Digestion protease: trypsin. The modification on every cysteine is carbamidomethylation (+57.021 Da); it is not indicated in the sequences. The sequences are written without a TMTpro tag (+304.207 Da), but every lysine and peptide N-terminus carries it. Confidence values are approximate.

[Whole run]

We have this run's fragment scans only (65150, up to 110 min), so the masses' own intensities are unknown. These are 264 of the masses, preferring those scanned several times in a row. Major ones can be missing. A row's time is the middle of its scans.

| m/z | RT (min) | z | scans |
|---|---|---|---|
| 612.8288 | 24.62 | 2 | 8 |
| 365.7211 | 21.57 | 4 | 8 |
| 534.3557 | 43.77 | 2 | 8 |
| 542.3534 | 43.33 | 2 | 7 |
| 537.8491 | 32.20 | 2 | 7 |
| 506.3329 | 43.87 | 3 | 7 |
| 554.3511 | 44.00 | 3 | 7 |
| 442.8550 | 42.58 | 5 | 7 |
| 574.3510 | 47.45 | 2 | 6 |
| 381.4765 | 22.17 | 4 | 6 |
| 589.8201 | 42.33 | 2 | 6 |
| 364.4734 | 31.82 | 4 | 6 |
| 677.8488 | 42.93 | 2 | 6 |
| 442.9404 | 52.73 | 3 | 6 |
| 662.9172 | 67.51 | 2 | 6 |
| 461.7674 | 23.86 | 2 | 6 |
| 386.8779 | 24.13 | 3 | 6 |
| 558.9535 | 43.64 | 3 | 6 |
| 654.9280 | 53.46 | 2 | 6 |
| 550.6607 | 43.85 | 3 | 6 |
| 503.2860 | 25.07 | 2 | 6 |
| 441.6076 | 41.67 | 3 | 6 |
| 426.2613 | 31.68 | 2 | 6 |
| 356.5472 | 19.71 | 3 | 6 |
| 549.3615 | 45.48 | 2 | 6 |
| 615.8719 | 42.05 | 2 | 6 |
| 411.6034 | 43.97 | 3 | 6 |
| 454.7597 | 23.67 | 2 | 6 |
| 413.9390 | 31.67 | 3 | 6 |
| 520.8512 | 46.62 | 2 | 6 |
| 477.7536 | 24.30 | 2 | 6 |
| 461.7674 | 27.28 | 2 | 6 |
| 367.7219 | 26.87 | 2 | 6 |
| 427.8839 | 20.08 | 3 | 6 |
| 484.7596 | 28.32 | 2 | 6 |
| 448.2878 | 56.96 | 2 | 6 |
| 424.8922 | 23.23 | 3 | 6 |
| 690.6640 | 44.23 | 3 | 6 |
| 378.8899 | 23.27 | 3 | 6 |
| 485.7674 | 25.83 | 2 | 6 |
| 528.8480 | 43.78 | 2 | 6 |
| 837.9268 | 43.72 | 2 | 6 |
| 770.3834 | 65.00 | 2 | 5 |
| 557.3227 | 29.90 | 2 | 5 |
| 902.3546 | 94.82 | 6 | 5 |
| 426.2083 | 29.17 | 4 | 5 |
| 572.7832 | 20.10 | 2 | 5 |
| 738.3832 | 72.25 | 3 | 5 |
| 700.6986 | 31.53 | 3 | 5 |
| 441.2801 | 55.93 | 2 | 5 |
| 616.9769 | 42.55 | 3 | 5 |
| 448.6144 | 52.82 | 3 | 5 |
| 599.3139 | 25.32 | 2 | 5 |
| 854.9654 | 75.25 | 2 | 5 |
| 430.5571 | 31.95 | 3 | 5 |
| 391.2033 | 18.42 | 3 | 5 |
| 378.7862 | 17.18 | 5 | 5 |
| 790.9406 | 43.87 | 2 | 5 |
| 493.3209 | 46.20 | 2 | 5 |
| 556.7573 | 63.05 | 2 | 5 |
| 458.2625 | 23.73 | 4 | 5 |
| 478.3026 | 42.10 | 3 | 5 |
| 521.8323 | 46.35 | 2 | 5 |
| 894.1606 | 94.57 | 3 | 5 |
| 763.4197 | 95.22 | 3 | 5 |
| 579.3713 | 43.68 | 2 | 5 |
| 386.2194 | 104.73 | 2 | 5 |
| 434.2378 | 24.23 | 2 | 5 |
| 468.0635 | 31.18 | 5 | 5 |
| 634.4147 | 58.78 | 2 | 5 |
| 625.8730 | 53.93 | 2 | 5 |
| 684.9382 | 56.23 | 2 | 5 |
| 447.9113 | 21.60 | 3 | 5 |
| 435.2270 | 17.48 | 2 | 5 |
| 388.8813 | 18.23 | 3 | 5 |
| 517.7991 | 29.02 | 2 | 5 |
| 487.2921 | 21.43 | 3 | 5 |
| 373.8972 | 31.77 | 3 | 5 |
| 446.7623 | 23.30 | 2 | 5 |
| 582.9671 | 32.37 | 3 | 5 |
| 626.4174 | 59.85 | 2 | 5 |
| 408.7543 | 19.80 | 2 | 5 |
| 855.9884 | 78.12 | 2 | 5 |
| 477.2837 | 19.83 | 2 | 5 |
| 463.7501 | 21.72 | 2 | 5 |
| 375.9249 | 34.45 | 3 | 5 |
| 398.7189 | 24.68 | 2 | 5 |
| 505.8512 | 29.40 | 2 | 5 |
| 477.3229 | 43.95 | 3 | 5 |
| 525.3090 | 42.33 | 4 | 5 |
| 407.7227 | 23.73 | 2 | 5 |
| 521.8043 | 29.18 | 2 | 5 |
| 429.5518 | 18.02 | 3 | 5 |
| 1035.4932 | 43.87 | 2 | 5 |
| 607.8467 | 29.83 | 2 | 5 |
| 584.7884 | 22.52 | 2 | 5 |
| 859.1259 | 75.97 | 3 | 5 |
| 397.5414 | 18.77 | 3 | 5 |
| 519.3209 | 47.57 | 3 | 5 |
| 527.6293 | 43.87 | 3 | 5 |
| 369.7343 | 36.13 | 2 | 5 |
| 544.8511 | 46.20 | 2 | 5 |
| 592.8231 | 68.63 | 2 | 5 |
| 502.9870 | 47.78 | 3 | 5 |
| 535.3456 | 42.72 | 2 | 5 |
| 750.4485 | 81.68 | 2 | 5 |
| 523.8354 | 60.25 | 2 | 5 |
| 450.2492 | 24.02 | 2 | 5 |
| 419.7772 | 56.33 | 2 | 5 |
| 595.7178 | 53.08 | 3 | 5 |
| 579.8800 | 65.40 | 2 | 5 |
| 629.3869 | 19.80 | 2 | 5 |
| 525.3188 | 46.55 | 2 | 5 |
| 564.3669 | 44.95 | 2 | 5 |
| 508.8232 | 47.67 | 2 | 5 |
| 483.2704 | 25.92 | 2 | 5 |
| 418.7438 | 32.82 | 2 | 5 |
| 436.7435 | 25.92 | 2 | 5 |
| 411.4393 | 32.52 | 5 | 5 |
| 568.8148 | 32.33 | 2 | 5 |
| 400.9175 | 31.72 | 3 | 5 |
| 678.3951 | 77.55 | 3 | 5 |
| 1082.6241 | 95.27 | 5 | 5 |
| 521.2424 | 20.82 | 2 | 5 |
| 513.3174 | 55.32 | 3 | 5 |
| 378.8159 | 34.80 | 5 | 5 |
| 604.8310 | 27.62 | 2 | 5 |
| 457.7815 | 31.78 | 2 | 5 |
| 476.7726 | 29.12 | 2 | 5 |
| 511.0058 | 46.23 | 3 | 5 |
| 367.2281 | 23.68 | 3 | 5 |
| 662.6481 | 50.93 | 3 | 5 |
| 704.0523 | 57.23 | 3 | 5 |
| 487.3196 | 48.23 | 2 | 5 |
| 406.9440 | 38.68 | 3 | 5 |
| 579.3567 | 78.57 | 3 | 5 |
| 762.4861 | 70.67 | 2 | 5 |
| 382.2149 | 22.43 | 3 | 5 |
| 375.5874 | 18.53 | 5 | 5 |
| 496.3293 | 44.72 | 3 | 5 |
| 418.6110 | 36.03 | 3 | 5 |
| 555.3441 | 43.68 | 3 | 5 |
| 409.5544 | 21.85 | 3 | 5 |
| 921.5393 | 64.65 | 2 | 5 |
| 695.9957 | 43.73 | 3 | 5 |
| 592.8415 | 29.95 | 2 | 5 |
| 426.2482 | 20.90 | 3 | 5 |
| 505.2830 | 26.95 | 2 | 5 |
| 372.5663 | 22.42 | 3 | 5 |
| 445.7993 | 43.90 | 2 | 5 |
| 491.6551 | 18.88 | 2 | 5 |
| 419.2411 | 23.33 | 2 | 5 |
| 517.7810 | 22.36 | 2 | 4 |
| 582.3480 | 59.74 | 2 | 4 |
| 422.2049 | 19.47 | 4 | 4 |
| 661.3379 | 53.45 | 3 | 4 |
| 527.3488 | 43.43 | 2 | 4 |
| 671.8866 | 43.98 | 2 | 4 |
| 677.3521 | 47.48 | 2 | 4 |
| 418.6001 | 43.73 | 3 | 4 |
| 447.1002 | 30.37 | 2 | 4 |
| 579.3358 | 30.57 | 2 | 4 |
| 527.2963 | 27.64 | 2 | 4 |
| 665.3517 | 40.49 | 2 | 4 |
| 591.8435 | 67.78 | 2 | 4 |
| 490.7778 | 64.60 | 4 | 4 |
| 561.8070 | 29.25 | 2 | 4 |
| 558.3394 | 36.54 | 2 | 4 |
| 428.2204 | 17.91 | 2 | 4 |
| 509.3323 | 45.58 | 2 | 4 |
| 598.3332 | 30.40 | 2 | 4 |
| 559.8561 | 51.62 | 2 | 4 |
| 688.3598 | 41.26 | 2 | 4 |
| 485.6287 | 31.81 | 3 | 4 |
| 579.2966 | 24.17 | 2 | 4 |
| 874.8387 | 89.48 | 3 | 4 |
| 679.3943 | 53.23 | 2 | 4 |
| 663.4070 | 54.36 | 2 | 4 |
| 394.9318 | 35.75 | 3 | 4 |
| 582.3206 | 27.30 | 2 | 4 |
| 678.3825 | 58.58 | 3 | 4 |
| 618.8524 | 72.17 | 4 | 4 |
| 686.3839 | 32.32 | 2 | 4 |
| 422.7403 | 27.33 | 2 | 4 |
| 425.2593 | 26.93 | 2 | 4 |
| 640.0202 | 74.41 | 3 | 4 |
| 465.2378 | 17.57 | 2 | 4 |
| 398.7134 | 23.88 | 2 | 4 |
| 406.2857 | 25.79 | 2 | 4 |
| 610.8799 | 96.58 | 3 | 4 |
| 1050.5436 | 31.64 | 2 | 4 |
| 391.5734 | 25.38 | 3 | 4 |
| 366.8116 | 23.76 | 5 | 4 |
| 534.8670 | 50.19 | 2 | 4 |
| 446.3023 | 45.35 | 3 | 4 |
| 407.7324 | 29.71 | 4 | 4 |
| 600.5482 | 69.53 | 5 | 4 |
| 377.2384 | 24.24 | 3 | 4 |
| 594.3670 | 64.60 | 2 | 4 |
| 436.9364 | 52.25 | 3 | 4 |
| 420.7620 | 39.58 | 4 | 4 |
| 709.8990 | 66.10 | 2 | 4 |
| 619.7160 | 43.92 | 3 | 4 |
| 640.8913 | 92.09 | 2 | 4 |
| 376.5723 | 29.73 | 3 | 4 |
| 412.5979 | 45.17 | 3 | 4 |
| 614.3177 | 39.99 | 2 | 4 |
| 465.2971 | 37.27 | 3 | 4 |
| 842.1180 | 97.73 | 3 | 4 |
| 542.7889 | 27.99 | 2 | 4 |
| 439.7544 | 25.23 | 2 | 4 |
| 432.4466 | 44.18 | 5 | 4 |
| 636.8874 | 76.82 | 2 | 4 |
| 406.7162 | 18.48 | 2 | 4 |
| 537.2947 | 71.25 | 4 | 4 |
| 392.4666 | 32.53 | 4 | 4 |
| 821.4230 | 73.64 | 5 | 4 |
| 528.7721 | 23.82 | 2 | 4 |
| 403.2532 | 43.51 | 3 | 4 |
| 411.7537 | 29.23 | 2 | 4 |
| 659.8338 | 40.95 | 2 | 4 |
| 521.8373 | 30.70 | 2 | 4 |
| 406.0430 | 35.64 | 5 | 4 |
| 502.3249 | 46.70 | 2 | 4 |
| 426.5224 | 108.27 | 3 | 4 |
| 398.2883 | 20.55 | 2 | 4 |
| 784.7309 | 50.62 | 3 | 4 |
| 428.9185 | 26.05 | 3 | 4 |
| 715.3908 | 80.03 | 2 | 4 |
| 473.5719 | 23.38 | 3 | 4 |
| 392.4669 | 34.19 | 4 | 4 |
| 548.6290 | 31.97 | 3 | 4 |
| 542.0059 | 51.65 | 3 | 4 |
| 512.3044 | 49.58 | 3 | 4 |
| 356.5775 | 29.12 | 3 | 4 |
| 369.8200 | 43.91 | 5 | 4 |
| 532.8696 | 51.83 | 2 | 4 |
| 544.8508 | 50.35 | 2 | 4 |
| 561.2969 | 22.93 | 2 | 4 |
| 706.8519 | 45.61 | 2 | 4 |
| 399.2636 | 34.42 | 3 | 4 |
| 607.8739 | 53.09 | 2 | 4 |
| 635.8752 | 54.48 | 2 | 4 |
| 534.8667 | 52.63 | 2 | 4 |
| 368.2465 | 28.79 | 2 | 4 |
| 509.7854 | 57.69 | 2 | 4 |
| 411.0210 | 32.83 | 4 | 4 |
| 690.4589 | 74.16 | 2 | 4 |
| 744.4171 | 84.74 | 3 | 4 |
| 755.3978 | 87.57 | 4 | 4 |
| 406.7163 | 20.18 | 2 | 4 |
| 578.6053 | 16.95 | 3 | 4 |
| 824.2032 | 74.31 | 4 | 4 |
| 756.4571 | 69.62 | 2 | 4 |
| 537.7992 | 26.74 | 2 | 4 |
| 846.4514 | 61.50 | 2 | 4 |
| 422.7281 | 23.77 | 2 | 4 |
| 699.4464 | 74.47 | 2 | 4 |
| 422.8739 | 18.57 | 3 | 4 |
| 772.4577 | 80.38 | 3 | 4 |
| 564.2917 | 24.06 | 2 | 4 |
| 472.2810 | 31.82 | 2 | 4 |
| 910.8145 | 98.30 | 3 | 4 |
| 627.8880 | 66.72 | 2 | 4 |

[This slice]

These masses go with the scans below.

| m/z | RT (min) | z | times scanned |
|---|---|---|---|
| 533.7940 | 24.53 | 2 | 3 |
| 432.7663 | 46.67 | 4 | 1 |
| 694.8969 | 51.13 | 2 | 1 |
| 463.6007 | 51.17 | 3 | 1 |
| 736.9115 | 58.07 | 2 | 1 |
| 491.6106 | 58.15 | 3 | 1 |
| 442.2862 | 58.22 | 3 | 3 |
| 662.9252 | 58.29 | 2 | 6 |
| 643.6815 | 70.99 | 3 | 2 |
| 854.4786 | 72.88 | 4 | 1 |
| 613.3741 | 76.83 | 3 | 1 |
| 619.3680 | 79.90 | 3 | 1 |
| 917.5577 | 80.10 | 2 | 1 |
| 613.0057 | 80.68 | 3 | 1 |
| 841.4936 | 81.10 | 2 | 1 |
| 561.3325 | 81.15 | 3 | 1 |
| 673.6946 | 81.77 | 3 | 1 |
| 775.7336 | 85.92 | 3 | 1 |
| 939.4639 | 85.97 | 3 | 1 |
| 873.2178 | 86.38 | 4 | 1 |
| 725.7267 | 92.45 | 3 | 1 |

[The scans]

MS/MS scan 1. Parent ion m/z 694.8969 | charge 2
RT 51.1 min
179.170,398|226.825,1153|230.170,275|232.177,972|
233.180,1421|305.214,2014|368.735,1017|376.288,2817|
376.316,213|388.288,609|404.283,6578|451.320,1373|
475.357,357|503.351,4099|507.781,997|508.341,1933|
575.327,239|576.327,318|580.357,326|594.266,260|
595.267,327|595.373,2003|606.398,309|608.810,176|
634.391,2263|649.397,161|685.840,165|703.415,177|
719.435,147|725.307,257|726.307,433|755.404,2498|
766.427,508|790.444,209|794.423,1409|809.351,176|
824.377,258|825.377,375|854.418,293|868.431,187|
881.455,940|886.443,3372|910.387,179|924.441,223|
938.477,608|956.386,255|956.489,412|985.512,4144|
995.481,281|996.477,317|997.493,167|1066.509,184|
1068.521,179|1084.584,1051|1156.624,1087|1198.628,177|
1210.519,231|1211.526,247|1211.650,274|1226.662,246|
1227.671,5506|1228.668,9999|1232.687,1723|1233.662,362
Peptide: VVMCSGK (almost certain)
Annotation: 451.320 [y1]; 508.341 [y2]; 595.373 [y3]; 755.404 [y4]; 886.443 [y5]; 985.512 [y6]; 404.283 [b1]; 503.351 [b2]; 634.391 [b3]; 794.423 [b4]; 881.455 [b5]; 938.477 [b6]; 868.431 [y5-H2O]; 376.288 [a1]; 475.357 [a2]; 606.398 [a3]; 766.427 [a4]; 305.214 [whole tag]

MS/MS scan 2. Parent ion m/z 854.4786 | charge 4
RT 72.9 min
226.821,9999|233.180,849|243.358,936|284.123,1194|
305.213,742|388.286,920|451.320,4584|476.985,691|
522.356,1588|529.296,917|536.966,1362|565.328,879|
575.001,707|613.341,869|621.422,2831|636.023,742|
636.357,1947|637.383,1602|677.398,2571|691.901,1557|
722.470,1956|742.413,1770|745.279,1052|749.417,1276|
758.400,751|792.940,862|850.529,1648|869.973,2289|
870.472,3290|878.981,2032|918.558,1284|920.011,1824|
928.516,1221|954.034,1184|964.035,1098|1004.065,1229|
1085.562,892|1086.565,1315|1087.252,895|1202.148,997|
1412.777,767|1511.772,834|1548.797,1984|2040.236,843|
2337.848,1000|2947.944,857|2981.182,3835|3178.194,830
Peptide: KMVEAGQMTATVAQNPADIGATGLK (highly likely)
Annotation: 451.320 [y1]; 621.422 [y3]; 722.470 [y4]; 850.529 [y6]; 742.413 [b8^2]; 792.940 [b9^2]; 878.981 [b11^2]; 928.516 [b12^2]; 964.035 [b13^2]; 869.973 [b11-H2O^2]; 870.472 [b11-NH3^2]; 920.011 [b12-NH3^2]; 284.123 [PAD internal]; 305.213 [whole tag]

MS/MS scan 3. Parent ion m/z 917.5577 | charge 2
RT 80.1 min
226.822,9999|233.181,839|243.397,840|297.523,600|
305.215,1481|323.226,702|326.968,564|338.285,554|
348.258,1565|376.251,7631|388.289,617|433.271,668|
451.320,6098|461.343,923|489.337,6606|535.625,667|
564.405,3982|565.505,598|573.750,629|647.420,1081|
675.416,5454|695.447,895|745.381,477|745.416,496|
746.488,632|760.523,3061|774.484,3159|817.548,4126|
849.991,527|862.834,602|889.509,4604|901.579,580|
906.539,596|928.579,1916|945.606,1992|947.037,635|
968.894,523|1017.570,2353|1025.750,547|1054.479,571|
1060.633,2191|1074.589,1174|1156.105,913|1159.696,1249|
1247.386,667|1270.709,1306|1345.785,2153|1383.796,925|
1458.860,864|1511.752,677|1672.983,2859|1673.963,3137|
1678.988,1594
Peptide: AIWVDQGPVLK (almost certain)
Annotation: 451.320 [y1]; 564.405 [y2]; 760.523 [y4]; 817.548 [y5]; 945.606 [y6]; 1060.633 [y7]; 1159.696 [y8]; 1345.785 [y9]; 1458.860 [y10]; 376.251 [b1]; 489.337 [b2]; 675.416 [b3]; 774.484 [b4]; 889.509 [b5]; 1017.570 [b6]; 1074.589 [b7]; 1270.709 [b9]; 1383.796 [b10]; 928.579 [y6-NH3]; 348.258 [a1]; 461.343 [a2]; 647.420 [a3]; 746.488 [a4]; 305.215 [whole tag]

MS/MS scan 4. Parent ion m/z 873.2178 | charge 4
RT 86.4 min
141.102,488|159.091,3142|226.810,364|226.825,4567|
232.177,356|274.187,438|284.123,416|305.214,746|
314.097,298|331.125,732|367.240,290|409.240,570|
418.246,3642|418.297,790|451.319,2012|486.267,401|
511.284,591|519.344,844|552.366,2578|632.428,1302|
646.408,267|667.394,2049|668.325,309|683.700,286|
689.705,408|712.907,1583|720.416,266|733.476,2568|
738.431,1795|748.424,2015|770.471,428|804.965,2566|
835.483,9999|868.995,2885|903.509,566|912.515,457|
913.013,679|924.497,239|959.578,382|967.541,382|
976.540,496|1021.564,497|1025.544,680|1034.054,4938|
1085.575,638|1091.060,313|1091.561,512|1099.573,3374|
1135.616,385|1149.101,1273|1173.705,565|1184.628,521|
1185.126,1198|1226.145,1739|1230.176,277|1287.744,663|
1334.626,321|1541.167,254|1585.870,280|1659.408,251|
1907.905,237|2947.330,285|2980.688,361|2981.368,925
Peptide: LTITPETINHALQSQDMVATWPADTK (almost certain)
Annotation: 451.319 [y1]; 552.366 [y2]; 667.394 [y3]; 738.431 [y4]; 835.483 [y5]; 418.246 [y5^2]; 1021.564 [y6]; 511.284 [y6^2]; 418.297 [b1]; 519.344 [b2]; 632.428 [b3]; 733.476 [b4]; 959.578 [b6]; 1173.705 [b8]; 1287.744 [b9]; 712.907 [b10^2]; 748.424 [b11^2]; 804.965 [b12^2]; 868.995 [b13^2]; 912.515 [b14^2]; 976.540 [b15^2]; 1034.054 [b16^2]; 1099.573 [b17^2]; 1149.101 [b18^2]; 1184.628 [b19^2]; 720.416 [y4-H2O]; 409.240 [y5-H2O^2]; 903.509 [b14-H2O^2]; 967.541 [b15-H2O^2]; 1025.544 [b16-NH3^2]; 1091.060 [b17-NH3^2]; 1226.145 [b20-H2O^2]; 284.123 [PAD internal]; 331.125 [SQD internal]; 159.091 [Imm-W]; 305.214 [whole tag]; 913.013 [b14^2 M+1]; 1091.561 [b17-NH3^2 M+1]; 1185.126 [b19^2 M+1]

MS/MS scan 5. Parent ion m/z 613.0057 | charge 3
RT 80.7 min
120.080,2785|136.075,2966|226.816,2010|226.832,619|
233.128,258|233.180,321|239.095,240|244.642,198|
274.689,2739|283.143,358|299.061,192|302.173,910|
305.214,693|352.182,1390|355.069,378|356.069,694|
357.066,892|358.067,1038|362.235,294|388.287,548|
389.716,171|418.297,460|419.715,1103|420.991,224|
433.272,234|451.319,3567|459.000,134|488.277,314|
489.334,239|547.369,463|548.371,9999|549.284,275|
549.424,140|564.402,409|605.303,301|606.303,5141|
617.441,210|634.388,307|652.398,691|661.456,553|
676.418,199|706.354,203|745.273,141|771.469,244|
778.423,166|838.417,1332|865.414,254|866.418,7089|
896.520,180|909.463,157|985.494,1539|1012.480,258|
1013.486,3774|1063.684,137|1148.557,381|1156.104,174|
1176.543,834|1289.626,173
Peptide: unidentified

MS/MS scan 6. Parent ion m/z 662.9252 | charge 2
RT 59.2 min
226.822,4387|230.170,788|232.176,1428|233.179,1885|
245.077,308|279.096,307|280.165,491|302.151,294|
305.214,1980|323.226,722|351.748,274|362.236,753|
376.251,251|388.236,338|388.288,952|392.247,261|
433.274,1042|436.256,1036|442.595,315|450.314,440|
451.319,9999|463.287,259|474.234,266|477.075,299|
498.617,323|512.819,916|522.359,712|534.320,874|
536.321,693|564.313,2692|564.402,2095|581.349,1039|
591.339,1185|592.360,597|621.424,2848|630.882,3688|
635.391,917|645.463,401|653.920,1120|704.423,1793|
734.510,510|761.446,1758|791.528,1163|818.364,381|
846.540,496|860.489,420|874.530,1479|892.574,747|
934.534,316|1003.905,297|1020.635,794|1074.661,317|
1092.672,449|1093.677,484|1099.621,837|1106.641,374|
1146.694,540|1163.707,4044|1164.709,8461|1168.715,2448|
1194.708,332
Peptide: GATGLGLK (almost certain)
Annotation: 451.319 [y1]; 564.402 [y2]; 621.424 [y3]; 734.510 [y4]; 791.528 [y5]; 892.574 [y6]; 362.236 [b1]; 433.274 [b2]; 534.320 [b3]; 591.339 [b4]; 704.423 [b5]; 761.446 [b6]; 874.530 [b7]; 846.540 [a7]; 653.920 [prec-H2O^2]; 305.214 [whole tag]

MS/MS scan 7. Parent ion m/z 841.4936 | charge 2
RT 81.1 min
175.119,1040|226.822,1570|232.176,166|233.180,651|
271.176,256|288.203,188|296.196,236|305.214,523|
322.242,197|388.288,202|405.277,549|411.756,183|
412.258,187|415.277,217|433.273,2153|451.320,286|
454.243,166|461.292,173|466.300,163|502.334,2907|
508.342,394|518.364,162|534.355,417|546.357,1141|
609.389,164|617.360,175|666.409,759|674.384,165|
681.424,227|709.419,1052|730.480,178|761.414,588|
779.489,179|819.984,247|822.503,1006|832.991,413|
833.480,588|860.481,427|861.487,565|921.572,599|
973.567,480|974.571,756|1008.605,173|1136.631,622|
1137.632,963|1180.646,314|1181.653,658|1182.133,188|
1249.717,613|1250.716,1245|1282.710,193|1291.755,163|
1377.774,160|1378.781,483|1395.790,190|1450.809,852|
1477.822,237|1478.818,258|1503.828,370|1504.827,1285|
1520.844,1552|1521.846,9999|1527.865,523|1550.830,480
Peptide: QLYLVSGDTLLR (almost certain)
Annotation: 175.119 [y1]; 288.203 [y2]; 502.334 [y4]; 617.360 [y5]; 674.384 [y6]; 761.414 [y7]; 860.481 [y8]; 973.567 [y9]; 1136.631 [y10]; 1249.717 [y11]; 433.273 [b1]; 546.357 [b2]; 709.419 [b3]; 822.503 [b4]; 921.572 [b5]; 1008.605 [b6]; 1180.646 [b8]; 271.176 [y2-NH3]; 405.277 [a1]; 518.364 [a2]; 681.424 [a3]; 305.214 [whole tag]

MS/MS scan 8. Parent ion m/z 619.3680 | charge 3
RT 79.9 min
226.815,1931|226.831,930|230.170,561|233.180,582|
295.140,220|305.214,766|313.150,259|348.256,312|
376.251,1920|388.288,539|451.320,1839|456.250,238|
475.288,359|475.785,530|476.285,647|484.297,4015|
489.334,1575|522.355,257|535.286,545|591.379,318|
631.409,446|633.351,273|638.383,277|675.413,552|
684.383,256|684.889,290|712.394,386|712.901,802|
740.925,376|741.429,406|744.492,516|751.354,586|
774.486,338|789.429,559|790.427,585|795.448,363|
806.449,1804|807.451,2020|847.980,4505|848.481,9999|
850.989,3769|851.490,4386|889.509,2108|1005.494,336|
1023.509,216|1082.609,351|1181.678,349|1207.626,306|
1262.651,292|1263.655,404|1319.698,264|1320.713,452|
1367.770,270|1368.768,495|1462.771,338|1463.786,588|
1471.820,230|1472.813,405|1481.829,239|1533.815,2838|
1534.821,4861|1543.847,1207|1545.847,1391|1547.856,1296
Peptide: none found

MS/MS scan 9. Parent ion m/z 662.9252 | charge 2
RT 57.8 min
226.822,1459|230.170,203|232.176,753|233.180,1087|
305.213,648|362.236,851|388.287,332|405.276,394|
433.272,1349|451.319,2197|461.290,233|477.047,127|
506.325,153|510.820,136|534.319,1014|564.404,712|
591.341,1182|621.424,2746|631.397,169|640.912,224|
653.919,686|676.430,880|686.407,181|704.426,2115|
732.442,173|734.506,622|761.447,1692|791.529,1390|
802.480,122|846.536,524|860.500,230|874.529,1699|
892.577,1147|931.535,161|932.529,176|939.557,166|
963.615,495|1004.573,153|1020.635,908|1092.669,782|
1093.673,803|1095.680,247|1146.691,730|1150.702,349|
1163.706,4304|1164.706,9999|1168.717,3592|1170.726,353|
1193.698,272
The same precursor as scan 6. Shared peaks include scan 6's b6, b7, y1, y2, y3, y4, y5 and y6.
Peptide: GATGLGLK (almost certain)
Annotation: 451.319 [y1]; 564.404 [y2]; 621.424 [y3]; 734.506 [y4]; 791.529 [y5]; 892.577 [y6]; 963.615 [y7]; 362.236 [b1]; 433.272 [b2]; 534.319 [b3]; 591.341 [b4]; 704.426 [b5]; 761.447 [b6]; 874.529 [b7]; 405.276 [a2]; 506.325 [a3]; 676.430 [a5]; 846.536 [a7]; 653.919 [prec-H2O^2]; 305.213 [whole tag]

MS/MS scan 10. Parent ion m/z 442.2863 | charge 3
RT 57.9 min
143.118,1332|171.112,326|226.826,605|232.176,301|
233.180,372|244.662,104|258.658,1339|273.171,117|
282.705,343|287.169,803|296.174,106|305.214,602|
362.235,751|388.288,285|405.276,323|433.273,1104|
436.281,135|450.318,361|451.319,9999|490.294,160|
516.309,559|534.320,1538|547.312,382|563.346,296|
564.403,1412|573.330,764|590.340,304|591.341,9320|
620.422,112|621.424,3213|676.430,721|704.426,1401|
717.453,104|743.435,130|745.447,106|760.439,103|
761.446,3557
Same neutral mass as scan 6, in a different charge state. The peaks in common include that scan's b2, b3, b4, b5, b6, y1, y2 and y3.
Peptide: GATGLGLK (almost certain)
Annotation: 451.319 [y1]; 564.403 [y2]; 282.705 [y2^2]; 621.424 [y3]; 362.235 [b1]; 433.273 [b2]; 534.320 [b3]; 591.341 [b4]; 704.426 [b5]; 761.446 [b6]; 516.309 [b3-H2O]; 573.330 [b4-H2O]; 743.435 [b6-H2O]; 405.276 [a2]; 563.346 [a4]; 676.430 [a5]; 436.281 [prec-H2O^3]; 143.118 [GL-CO internal]; 171.112 [GL internal]; 305.214 [whole tag]

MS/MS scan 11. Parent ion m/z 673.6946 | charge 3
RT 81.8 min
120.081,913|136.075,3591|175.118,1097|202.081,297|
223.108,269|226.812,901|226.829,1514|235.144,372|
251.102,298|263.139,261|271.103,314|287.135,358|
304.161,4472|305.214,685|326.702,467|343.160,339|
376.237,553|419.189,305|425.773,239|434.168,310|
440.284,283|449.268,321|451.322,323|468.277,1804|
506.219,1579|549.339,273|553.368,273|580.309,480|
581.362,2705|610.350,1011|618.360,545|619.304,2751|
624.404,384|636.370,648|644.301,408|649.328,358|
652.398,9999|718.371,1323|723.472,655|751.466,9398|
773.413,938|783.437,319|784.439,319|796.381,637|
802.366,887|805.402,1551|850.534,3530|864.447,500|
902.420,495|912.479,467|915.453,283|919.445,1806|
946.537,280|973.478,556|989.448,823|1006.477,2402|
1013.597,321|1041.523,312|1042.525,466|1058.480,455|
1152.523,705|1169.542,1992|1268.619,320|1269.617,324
Peptide: YLAVVYSNSVLSDER (almost certain)
Annotation: 175.118 [y1]; 304.161 [y2]; 419.189 [y3]; 506.219 [y4]; 619.304 [y5]; 718.371 [y6]; 805.402 [y7]; 919.445 [y8]; 1006.477 [y9]; 1169.542 [y10]; 1268.619 [y11]; 468.277 [b1]; 581.362 [b2]; 652.398 [b3]; 751.466 [b4]; 850.534 [b5]; 1013.597 [b6]; 287.135 [y2-NH3]; 902.420 [y8-NH3]; 989.448 [y9-NH3]; 1152.523 [y10-NH3]; 440.284 [a1]; 553.368 [a2]; 624.404 [a3]; 723.472 [a4]; 202.081 [SN internal]; 223.108 [YS-CO internal]; 235.144 [VY-CO internal]; 251.102 [YS internal]; 263.139 [VY internal]; 136.075 [Imm-Y]; 305.214 [whole tag]; 1269.617 [y11 M+1]
Probably mixed in: TGFYMSLIGTPDEQR/3 at m/z 673.68, with 610.350 [b3]; 644.301 [y5]; 773.413 [b4]; 802.366 [y7]; 915.453 [y8]

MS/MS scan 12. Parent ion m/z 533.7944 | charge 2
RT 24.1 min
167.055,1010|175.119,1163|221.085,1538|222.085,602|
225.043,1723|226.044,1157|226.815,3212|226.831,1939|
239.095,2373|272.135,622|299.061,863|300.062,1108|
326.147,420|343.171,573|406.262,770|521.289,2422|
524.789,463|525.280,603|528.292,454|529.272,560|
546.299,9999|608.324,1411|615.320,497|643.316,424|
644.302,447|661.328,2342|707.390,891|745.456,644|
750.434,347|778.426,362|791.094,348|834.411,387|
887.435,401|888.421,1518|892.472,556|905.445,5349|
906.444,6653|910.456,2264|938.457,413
Peptide: TDSVANR (almost certain)
Annotation: 175.119 [y1]; 546.299 [y5]; 661.328 [y6]; 406.262 [b1]; 521.289 [b2]; 608.324 [b3]; 707.390 [b4]; 778.426 [b5]; 892.472 [b6]; 272.135 [y2-NH3]; 343.171 [y3-NH3]; 528.292 [y5-H2O]; 529.272 [y5-NH3]; 643.316 [y6-H2O]; 644.302 [y6-NH3]; 750.434 [a5]; 524.789 [prec-H2O^2]; 525.280 [prec-NH3^2]

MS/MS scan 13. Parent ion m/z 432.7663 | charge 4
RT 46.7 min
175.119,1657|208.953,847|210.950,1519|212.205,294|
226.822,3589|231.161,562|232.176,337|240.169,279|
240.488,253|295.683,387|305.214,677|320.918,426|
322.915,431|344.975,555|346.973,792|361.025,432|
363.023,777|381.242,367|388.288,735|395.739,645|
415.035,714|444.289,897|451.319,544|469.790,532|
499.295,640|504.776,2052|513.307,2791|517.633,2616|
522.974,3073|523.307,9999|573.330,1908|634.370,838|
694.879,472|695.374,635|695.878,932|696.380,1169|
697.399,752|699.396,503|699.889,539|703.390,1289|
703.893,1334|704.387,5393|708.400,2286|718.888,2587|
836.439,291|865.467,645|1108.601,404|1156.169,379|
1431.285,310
Peptide: REISMSIKR (almost certain)
Annotation: 175.119 [y1]; 469.790 [y5^2]; 513.307 [y6^2]; 634.370 [y8^2]; 231.161 [b1^2]; 295.683 [b2^2]; 395.739 [b4^2]; 504.776 [b6^2]; 573.330 [b2-NH3]; 305.214 [whole tag]

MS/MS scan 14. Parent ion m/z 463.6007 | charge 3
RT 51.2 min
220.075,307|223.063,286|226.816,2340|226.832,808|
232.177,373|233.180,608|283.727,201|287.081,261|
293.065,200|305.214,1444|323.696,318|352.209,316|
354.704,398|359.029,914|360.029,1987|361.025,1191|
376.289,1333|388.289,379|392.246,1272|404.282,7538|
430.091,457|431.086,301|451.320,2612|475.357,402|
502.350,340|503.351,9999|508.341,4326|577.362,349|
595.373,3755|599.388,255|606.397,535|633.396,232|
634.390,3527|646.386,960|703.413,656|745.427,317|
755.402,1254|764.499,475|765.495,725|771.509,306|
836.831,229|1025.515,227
The same neutral mass as scan 1, at another charge and at about the same time. The peaks in common include scan 1's b1, b2, b3, y1, y2, y3 and y4.
Peptide: VVMCSGK (almost certain)
Annotation: 451.320 [y1]; 508.341 [y2]; 595.373 [y3]; 755.402 [y4]; 404.282 [b1]; 503.351 [b2]; 634.390 [b3]; 577.362 [y3-H2O]; 376.289 [a1]; 475.357 [a2]; 606.397 [a3]; 305.214 [whole tag]

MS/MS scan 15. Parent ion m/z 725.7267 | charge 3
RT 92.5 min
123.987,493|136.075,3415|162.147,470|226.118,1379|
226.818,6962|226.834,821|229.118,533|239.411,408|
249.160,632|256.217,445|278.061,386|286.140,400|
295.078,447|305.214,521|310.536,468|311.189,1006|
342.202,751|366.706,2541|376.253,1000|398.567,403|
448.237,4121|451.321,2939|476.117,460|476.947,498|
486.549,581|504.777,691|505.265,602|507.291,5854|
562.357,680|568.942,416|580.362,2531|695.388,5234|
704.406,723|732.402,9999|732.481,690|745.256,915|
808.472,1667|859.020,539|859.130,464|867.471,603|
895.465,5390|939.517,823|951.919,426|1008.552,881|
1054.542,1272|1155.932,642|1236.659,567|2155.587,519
Peptide: AMPQYILDMLDEK (almost certain)
Annotation: 451.321 [y1]; 580.362 [y2]; 695.388 [y3]; 808.472 [y4]; 939.517 [y5]; 1054.542 [y6]; 376.253 [b1]; 507.291 [b2]; 732.402 [b4]; 895.465 [b5]; 1008.552 [b6]; 1236.659 [b8]; 562.357 [y2-H2O]; 704.406 [a4]; 867.471 [a5]; 226.118 [PQ internal]; 229.118 [LD internal]; 342.202 [ILD internal]; 505.265 [YILD internal]; 136.075 [Imm-Y]; 305.214 [whole tag]

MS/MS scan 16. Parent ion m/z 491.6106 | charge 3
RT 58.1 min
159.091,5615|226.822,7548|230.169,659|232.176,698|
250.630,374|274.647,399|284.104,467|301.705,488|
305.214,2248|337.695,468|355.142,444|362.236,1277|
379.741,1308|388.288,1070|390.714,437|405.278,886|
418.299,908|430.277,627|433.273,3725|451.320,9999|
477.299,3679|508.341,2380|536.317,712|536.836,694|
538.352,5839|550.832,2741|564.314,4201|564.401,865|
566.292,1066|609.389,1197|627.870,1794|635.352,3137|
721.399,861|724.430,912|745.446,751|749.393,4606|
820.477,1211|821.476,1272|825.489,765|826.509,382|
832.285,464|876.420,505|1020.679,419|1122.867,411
Peptide: GAMANWSK (almost certain)
Annotation: 451.320 [y1]; 538.352 [y2]; 724.430 [y3]; 362.236 [b1]; 433.273 [b2]; 564.314 [b3]; 635.352 [b4]; 749.393 [b5]; 405.278 [a2]; 536.317 [a3]; 721.399 [a5]; 159.091 [Imm-W]; 305.214 [whole tag]

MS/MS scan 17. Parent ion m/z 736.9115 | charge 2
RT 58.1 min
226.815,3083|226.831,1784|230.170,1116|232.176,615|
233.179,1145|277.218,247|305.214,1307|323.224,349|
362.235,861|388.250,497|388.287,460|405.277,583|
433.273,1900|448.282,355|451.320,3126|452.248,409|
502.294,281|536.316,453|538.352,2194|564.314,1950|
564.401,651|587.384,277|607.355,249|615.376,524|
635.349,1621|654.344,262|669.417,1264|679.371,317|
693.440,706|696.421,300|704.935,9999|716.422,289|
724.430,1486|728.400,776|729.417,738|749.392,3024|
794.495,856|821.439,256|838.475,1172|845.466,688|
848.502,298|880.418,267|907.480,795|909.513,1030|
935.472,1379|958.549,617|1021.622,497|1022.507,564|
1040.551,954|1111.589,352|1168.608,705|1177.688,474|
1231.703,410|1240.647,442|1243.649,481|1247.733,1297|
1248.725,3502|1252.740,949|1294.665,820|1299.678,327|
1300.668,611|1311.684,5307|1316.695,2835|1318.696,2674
The same neutral mass as scan 16, in a different charge state and at about the same time. The peaks in common include that scan's b1, b2, b3, b4, b5, y1, y2 and y3.
Peptide: GAMANWSK (almost certain)
Annotation: 451.320 [y1]; 538.352 [y2]; 724.430 [y3]; 838.475 [y4]; 909.513 [y5]; 1040.551 [y6]; 1111.589 [y7]; 362.235 [b1]; 433.273 [b2]; 564.314 [b3]; 635.349 [b4]; 749.392 [b5]; 935.472 [b6]; 1022.507 [b7]; 405.277 [a2]; 536.316 [a3]; 607.355 [a4]; 907.480 [a6]; 728.400 [prec-NH3^2]; 305.214 [whole tag]

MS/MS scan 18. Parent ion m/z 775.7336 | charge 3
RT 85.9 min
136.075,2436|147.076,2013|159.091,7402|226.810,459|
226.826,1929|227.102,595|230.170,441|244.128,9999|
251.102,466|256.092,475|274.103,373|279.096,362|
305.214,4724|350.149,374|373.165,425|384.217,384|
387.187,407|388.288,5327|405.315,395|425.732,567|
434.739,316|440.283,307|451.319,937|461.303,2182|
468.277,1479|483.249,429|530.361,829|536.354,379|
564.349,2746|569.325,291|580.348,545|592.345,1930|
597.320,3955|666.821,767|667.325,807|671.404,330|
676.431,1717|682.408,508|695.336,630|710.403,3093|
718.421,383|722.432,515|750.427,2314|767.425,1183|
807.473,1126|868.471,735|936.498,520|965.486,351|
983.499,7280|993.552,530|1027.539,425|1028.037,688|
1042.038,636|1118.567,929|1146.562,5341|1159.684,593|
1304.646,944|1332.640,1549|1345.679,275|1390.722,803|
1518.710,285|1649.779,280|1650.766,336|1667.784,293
Peptide: YEIGTDYWWMKPQ (almost certain)
Annotation: 147.076 [y1]; 244.128 [y2]; 676.431 [y3]; 807.473 [y4]; 993.552 [y5]; 468.277 [b1]; 597.320 [b2]; 710.403 [b3]; 767.425 [b4]; 868.471 [b5]; 983.499 [b6]; 1146.562 [b7]; 1332.640 [b8]; 1518.710 [b9]; 227.102 [y2-NH3]; 965.486 [b6-H2O]; 440.283 [a1]; 569.325 [a2]; 682.408 [a3]; 1118.567 [a7]; 1304.646 [a8]; 251.102 [DY-CO internal]; 256.092 [GTD-H2O internal]; 274.103 [GTD internal]; 279.096 [DY internal]; 350.149 [YW internal]; 373.165 [WW internal]; 387.187 [IGTD internal]; 530.361 [KP internal]; 536.354 [MK-CO internal]; 564.349 [MK internal]; 750.427 [WMK internal]; 136.075 [Imm-Y]; 159.091 [Imm-W]; 305.214 [whole tag]

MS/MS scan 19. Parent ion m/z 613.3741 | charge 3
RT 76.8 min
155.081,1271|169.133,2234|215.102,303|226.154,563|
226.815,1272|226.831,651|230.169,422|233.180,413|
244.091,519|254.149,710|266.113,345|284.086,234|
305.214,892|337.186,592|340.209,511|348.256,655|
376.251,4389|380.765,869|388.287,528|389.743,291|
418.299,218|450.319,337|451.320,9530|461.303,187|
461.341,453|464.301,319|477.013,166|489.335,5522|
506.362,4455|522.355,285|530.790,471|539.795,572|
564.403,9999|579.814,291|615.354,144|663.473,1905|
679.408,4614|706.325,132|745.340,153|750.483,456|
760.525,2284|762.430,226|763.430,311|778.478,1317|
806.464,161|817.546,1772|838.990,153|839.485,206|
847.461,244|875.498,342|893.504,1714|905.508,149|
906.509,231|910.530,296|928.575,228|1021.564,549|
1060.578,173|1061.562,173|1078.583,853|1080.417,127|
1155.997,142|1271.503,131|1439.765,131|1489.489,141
Relative to scan 3, this peptide measures about 4.00 Da heavier. Recurring here: scan 3's b1, b2, y1, y2, y4 and y5. Shifted by that mass: scan 3's b3 to 679.408, b4 to 778.478, b5 to 893.504, b6 to 1021.564, b7 to 1078.583.
Peptide: AIW(+3.99)VDQGPVLK (highly likely)
Annotation: 451.320 [y1]; 564.403 [y2]; 663.473 [y3]; 760.525 [y4]; 380.765 [y4^2]; 817.546 [y5]; 376.251 [b1]; 489.335 [b2]; 679.408 [b3]; 778.478 [b4]; 893.504 [b5]; 1021.564 [b6]; 1078.583 [b7]; 928.575 [y6-NH3]; 875.498 [b5-H2O]; 1060.578 [b7-H2O]; 1061.562 [b7-NH3]; 348.256 [a1]; 461.341 [a2]; 750.483 [a4]; 155.081 [GP internal]; 215.102 [VD internal]; 244.091 [DQ internal]; 254.149 [GPV internal]; 305.214 [whole tag]

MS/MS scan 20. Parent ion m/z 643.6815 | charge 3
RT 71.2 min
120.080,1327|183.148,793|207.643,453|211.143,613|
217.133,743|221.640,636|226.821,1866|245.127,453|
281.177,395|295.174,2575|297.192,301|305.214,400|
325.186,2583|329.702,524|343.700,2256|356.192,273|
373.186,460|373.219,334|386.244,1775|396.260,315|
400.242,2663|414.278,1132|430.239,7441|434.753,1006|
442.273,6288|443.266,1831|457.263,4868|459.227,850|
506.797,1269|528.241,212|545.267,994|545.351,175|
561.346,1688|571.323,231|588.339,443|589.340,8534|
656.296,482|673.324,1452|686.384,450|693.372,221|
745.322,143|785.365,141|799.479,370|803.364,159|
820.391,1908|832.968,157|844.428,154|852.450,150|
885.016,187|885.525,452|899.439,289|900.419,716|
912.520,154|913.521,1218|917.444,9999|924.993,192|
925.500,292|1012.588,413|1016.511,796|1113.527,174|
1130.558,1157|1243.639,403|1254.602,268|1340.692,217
Peptide: HFPLNVPFQN(+0.98)GPTR (almost certain)
Annotation: 373.219 [y3]; 430.239 [y4]; 545.267 [y5]; 673.324 [y6]; 820.391 [y7]; 917.444 [y8]; 459.227 [y8^2]; 1016.511 [y9]; 1130.558 [y10]; 1243.639 [y11]; 1340.692 [y12]; 442.273 [b1]; 221.640 [b1^2]; 589.340 [b2]; 295.174 [b2^2]; 343.700 [b3^2]; 799.479 [b4]; 400.242 [b4^2]; 913.521 [b5]; 457.263 [b5^2]; 1012.588 [b6]; 506.797 [b6^2]; 356.192 [y3-NH3]; 528.241 [y5-NH3]; 656.296 [y6-NH3]; 803.364 [y7-NH3]; 899.439 [y8-H2O]; 900.419 [y8-NH3]; 1113.527 [y10-NH3]; 414.278 [a1]; 561.346 [a2]; 885.525 [a5]; 183.148 [PL-CO internal]; 211.143 [PL internal]; 217.133 [FP-CO internal]; 245.127 [FP internal]; 325.186 [PLN internal]; 373.186 [PFQ internal]; 120.080 [Imm-F]; 305.214 [whole tag]

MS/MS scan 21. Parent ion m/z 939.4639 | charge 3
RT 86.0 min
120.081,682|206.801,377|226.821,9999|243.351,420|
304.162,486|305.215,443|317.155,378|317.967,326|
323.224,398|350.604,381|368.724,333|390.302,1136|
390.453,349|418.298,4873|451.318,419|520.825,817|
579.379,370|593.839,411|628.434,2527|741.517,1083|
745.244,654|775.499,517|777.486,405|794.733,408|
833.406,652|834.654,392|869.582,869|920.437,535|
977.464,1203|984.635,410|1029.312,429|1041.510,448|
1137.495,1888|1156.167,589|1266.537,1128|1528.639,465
Peptide: IPLLQNGTFDFECGSTTNNVER (almost certain)
Annotation: 304.162 [y2]; 833.406 [y7]; 920.437 [y8]; 977.464 [y9]; 1137.495 [y10]; 1266.537 [y11]; 1528.639 [y13]; 418.298 [b1]; 628.434 [b3]; 741.517 [b4]; 869.582 [b5]; 390.302 [a1]; 120.081 [Imm-F]; 305.215 [whole tag]

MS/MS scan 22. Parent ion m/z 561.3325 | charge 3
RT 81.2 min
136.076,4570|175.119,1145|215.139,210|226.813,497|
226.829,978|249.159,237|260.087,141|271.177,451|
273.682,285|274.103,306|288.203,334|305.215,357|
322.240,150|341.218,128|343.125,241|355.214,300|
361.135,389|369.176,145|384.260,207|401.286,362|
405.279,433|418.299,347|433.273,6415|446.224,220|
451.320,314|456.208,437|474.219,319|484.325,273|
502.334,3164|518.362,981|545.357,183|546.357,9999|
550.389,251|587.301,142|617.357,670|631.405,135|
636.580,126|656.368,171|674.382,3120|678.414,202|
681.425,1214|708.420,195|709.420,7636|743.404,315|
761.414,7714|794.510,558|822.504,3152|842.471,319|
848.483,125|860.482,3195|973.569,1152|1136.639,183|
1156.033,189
Same neutral mass as scan 7, in a different charge state and at about the same time. Recurring here: that scan's y2, y4, y5, y6, y7, y8, y9 and y10.
Peptide: QLYLVSGDTLLR (almost certain)
Annotation: 175.119 [y1]; 288.203 [y2]; 401.286 [y3]; 502.334 [y4]; 617.357 [y5]; 674.382 [y6]; 761.414 [y7]; 860.482 [y8]; 973.569 [y9]; 1136.639 [y10]; 433.273 [b1]; 546.357 [b2]; 709.420 [b3]; 822.504 [b4]; 271.177 [y2-NH3]; 384.260 [y3-NH3]; 484.325 [y4-H2O]; 656.368 [y6-H2O]; 743.404 [y7-H2O]; 842.471 [y8-H2O]; 405.279 [a1]; 518.362 [a2]; 681.425 [a3]; 794.510 [a4]; 215.139 [TL internal]; 260.087 [SGD internal]; 274.103 [GDT internal]; 361.135 [SGDT internal]; 136.076 [Imm-Y]; 305.215 [whole tag]

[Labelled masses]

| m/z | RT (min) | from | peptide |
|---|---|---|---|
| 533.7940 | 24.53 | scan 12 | TDSVANR |
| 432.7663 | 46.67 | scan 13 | REISMSIKR |
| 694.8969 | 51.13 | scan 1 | VVMCSGK |
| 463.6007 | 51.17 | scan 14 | VVMCSGK |
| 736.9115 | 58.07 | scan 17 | GAMANWSK |
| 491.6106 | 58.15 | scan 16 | GAMANWSK |
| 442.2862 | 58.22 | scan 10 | GATGLGLK |
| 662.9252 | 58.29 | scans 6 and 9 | GATGLGLK |
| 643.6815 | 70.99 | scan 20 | HFPLNVPFQN(+0.98)GPTR |
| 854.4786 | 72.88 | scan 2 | KMVEAGQMTATVAQNPADIGATGLK |
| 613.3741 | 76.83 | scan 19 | AIW(+3.99)VDQGPVLK |
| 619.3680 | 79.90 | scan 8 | not assigned |
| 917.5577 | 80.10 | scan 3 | AIWVDQGPVLK |
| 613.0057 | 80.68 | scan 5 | not assigned |
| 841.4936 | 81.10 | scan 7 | QLYLVSGDTLLR |
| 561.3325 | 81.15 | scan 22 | QLYLVSGDTLLR |
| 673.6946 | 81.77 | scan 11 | YLAVVYSNSVLSDER |
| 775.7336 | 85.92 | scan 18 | YEIGTDYWWMKPQ |
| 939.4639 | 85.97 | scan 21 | IPLLQNGTFDFECGSTTNNVER |
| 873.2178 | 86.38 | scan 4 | LTITPETINHALQSQDMVATWPADTK |
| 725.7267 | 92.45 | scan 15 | AMPQYILDMLDEK |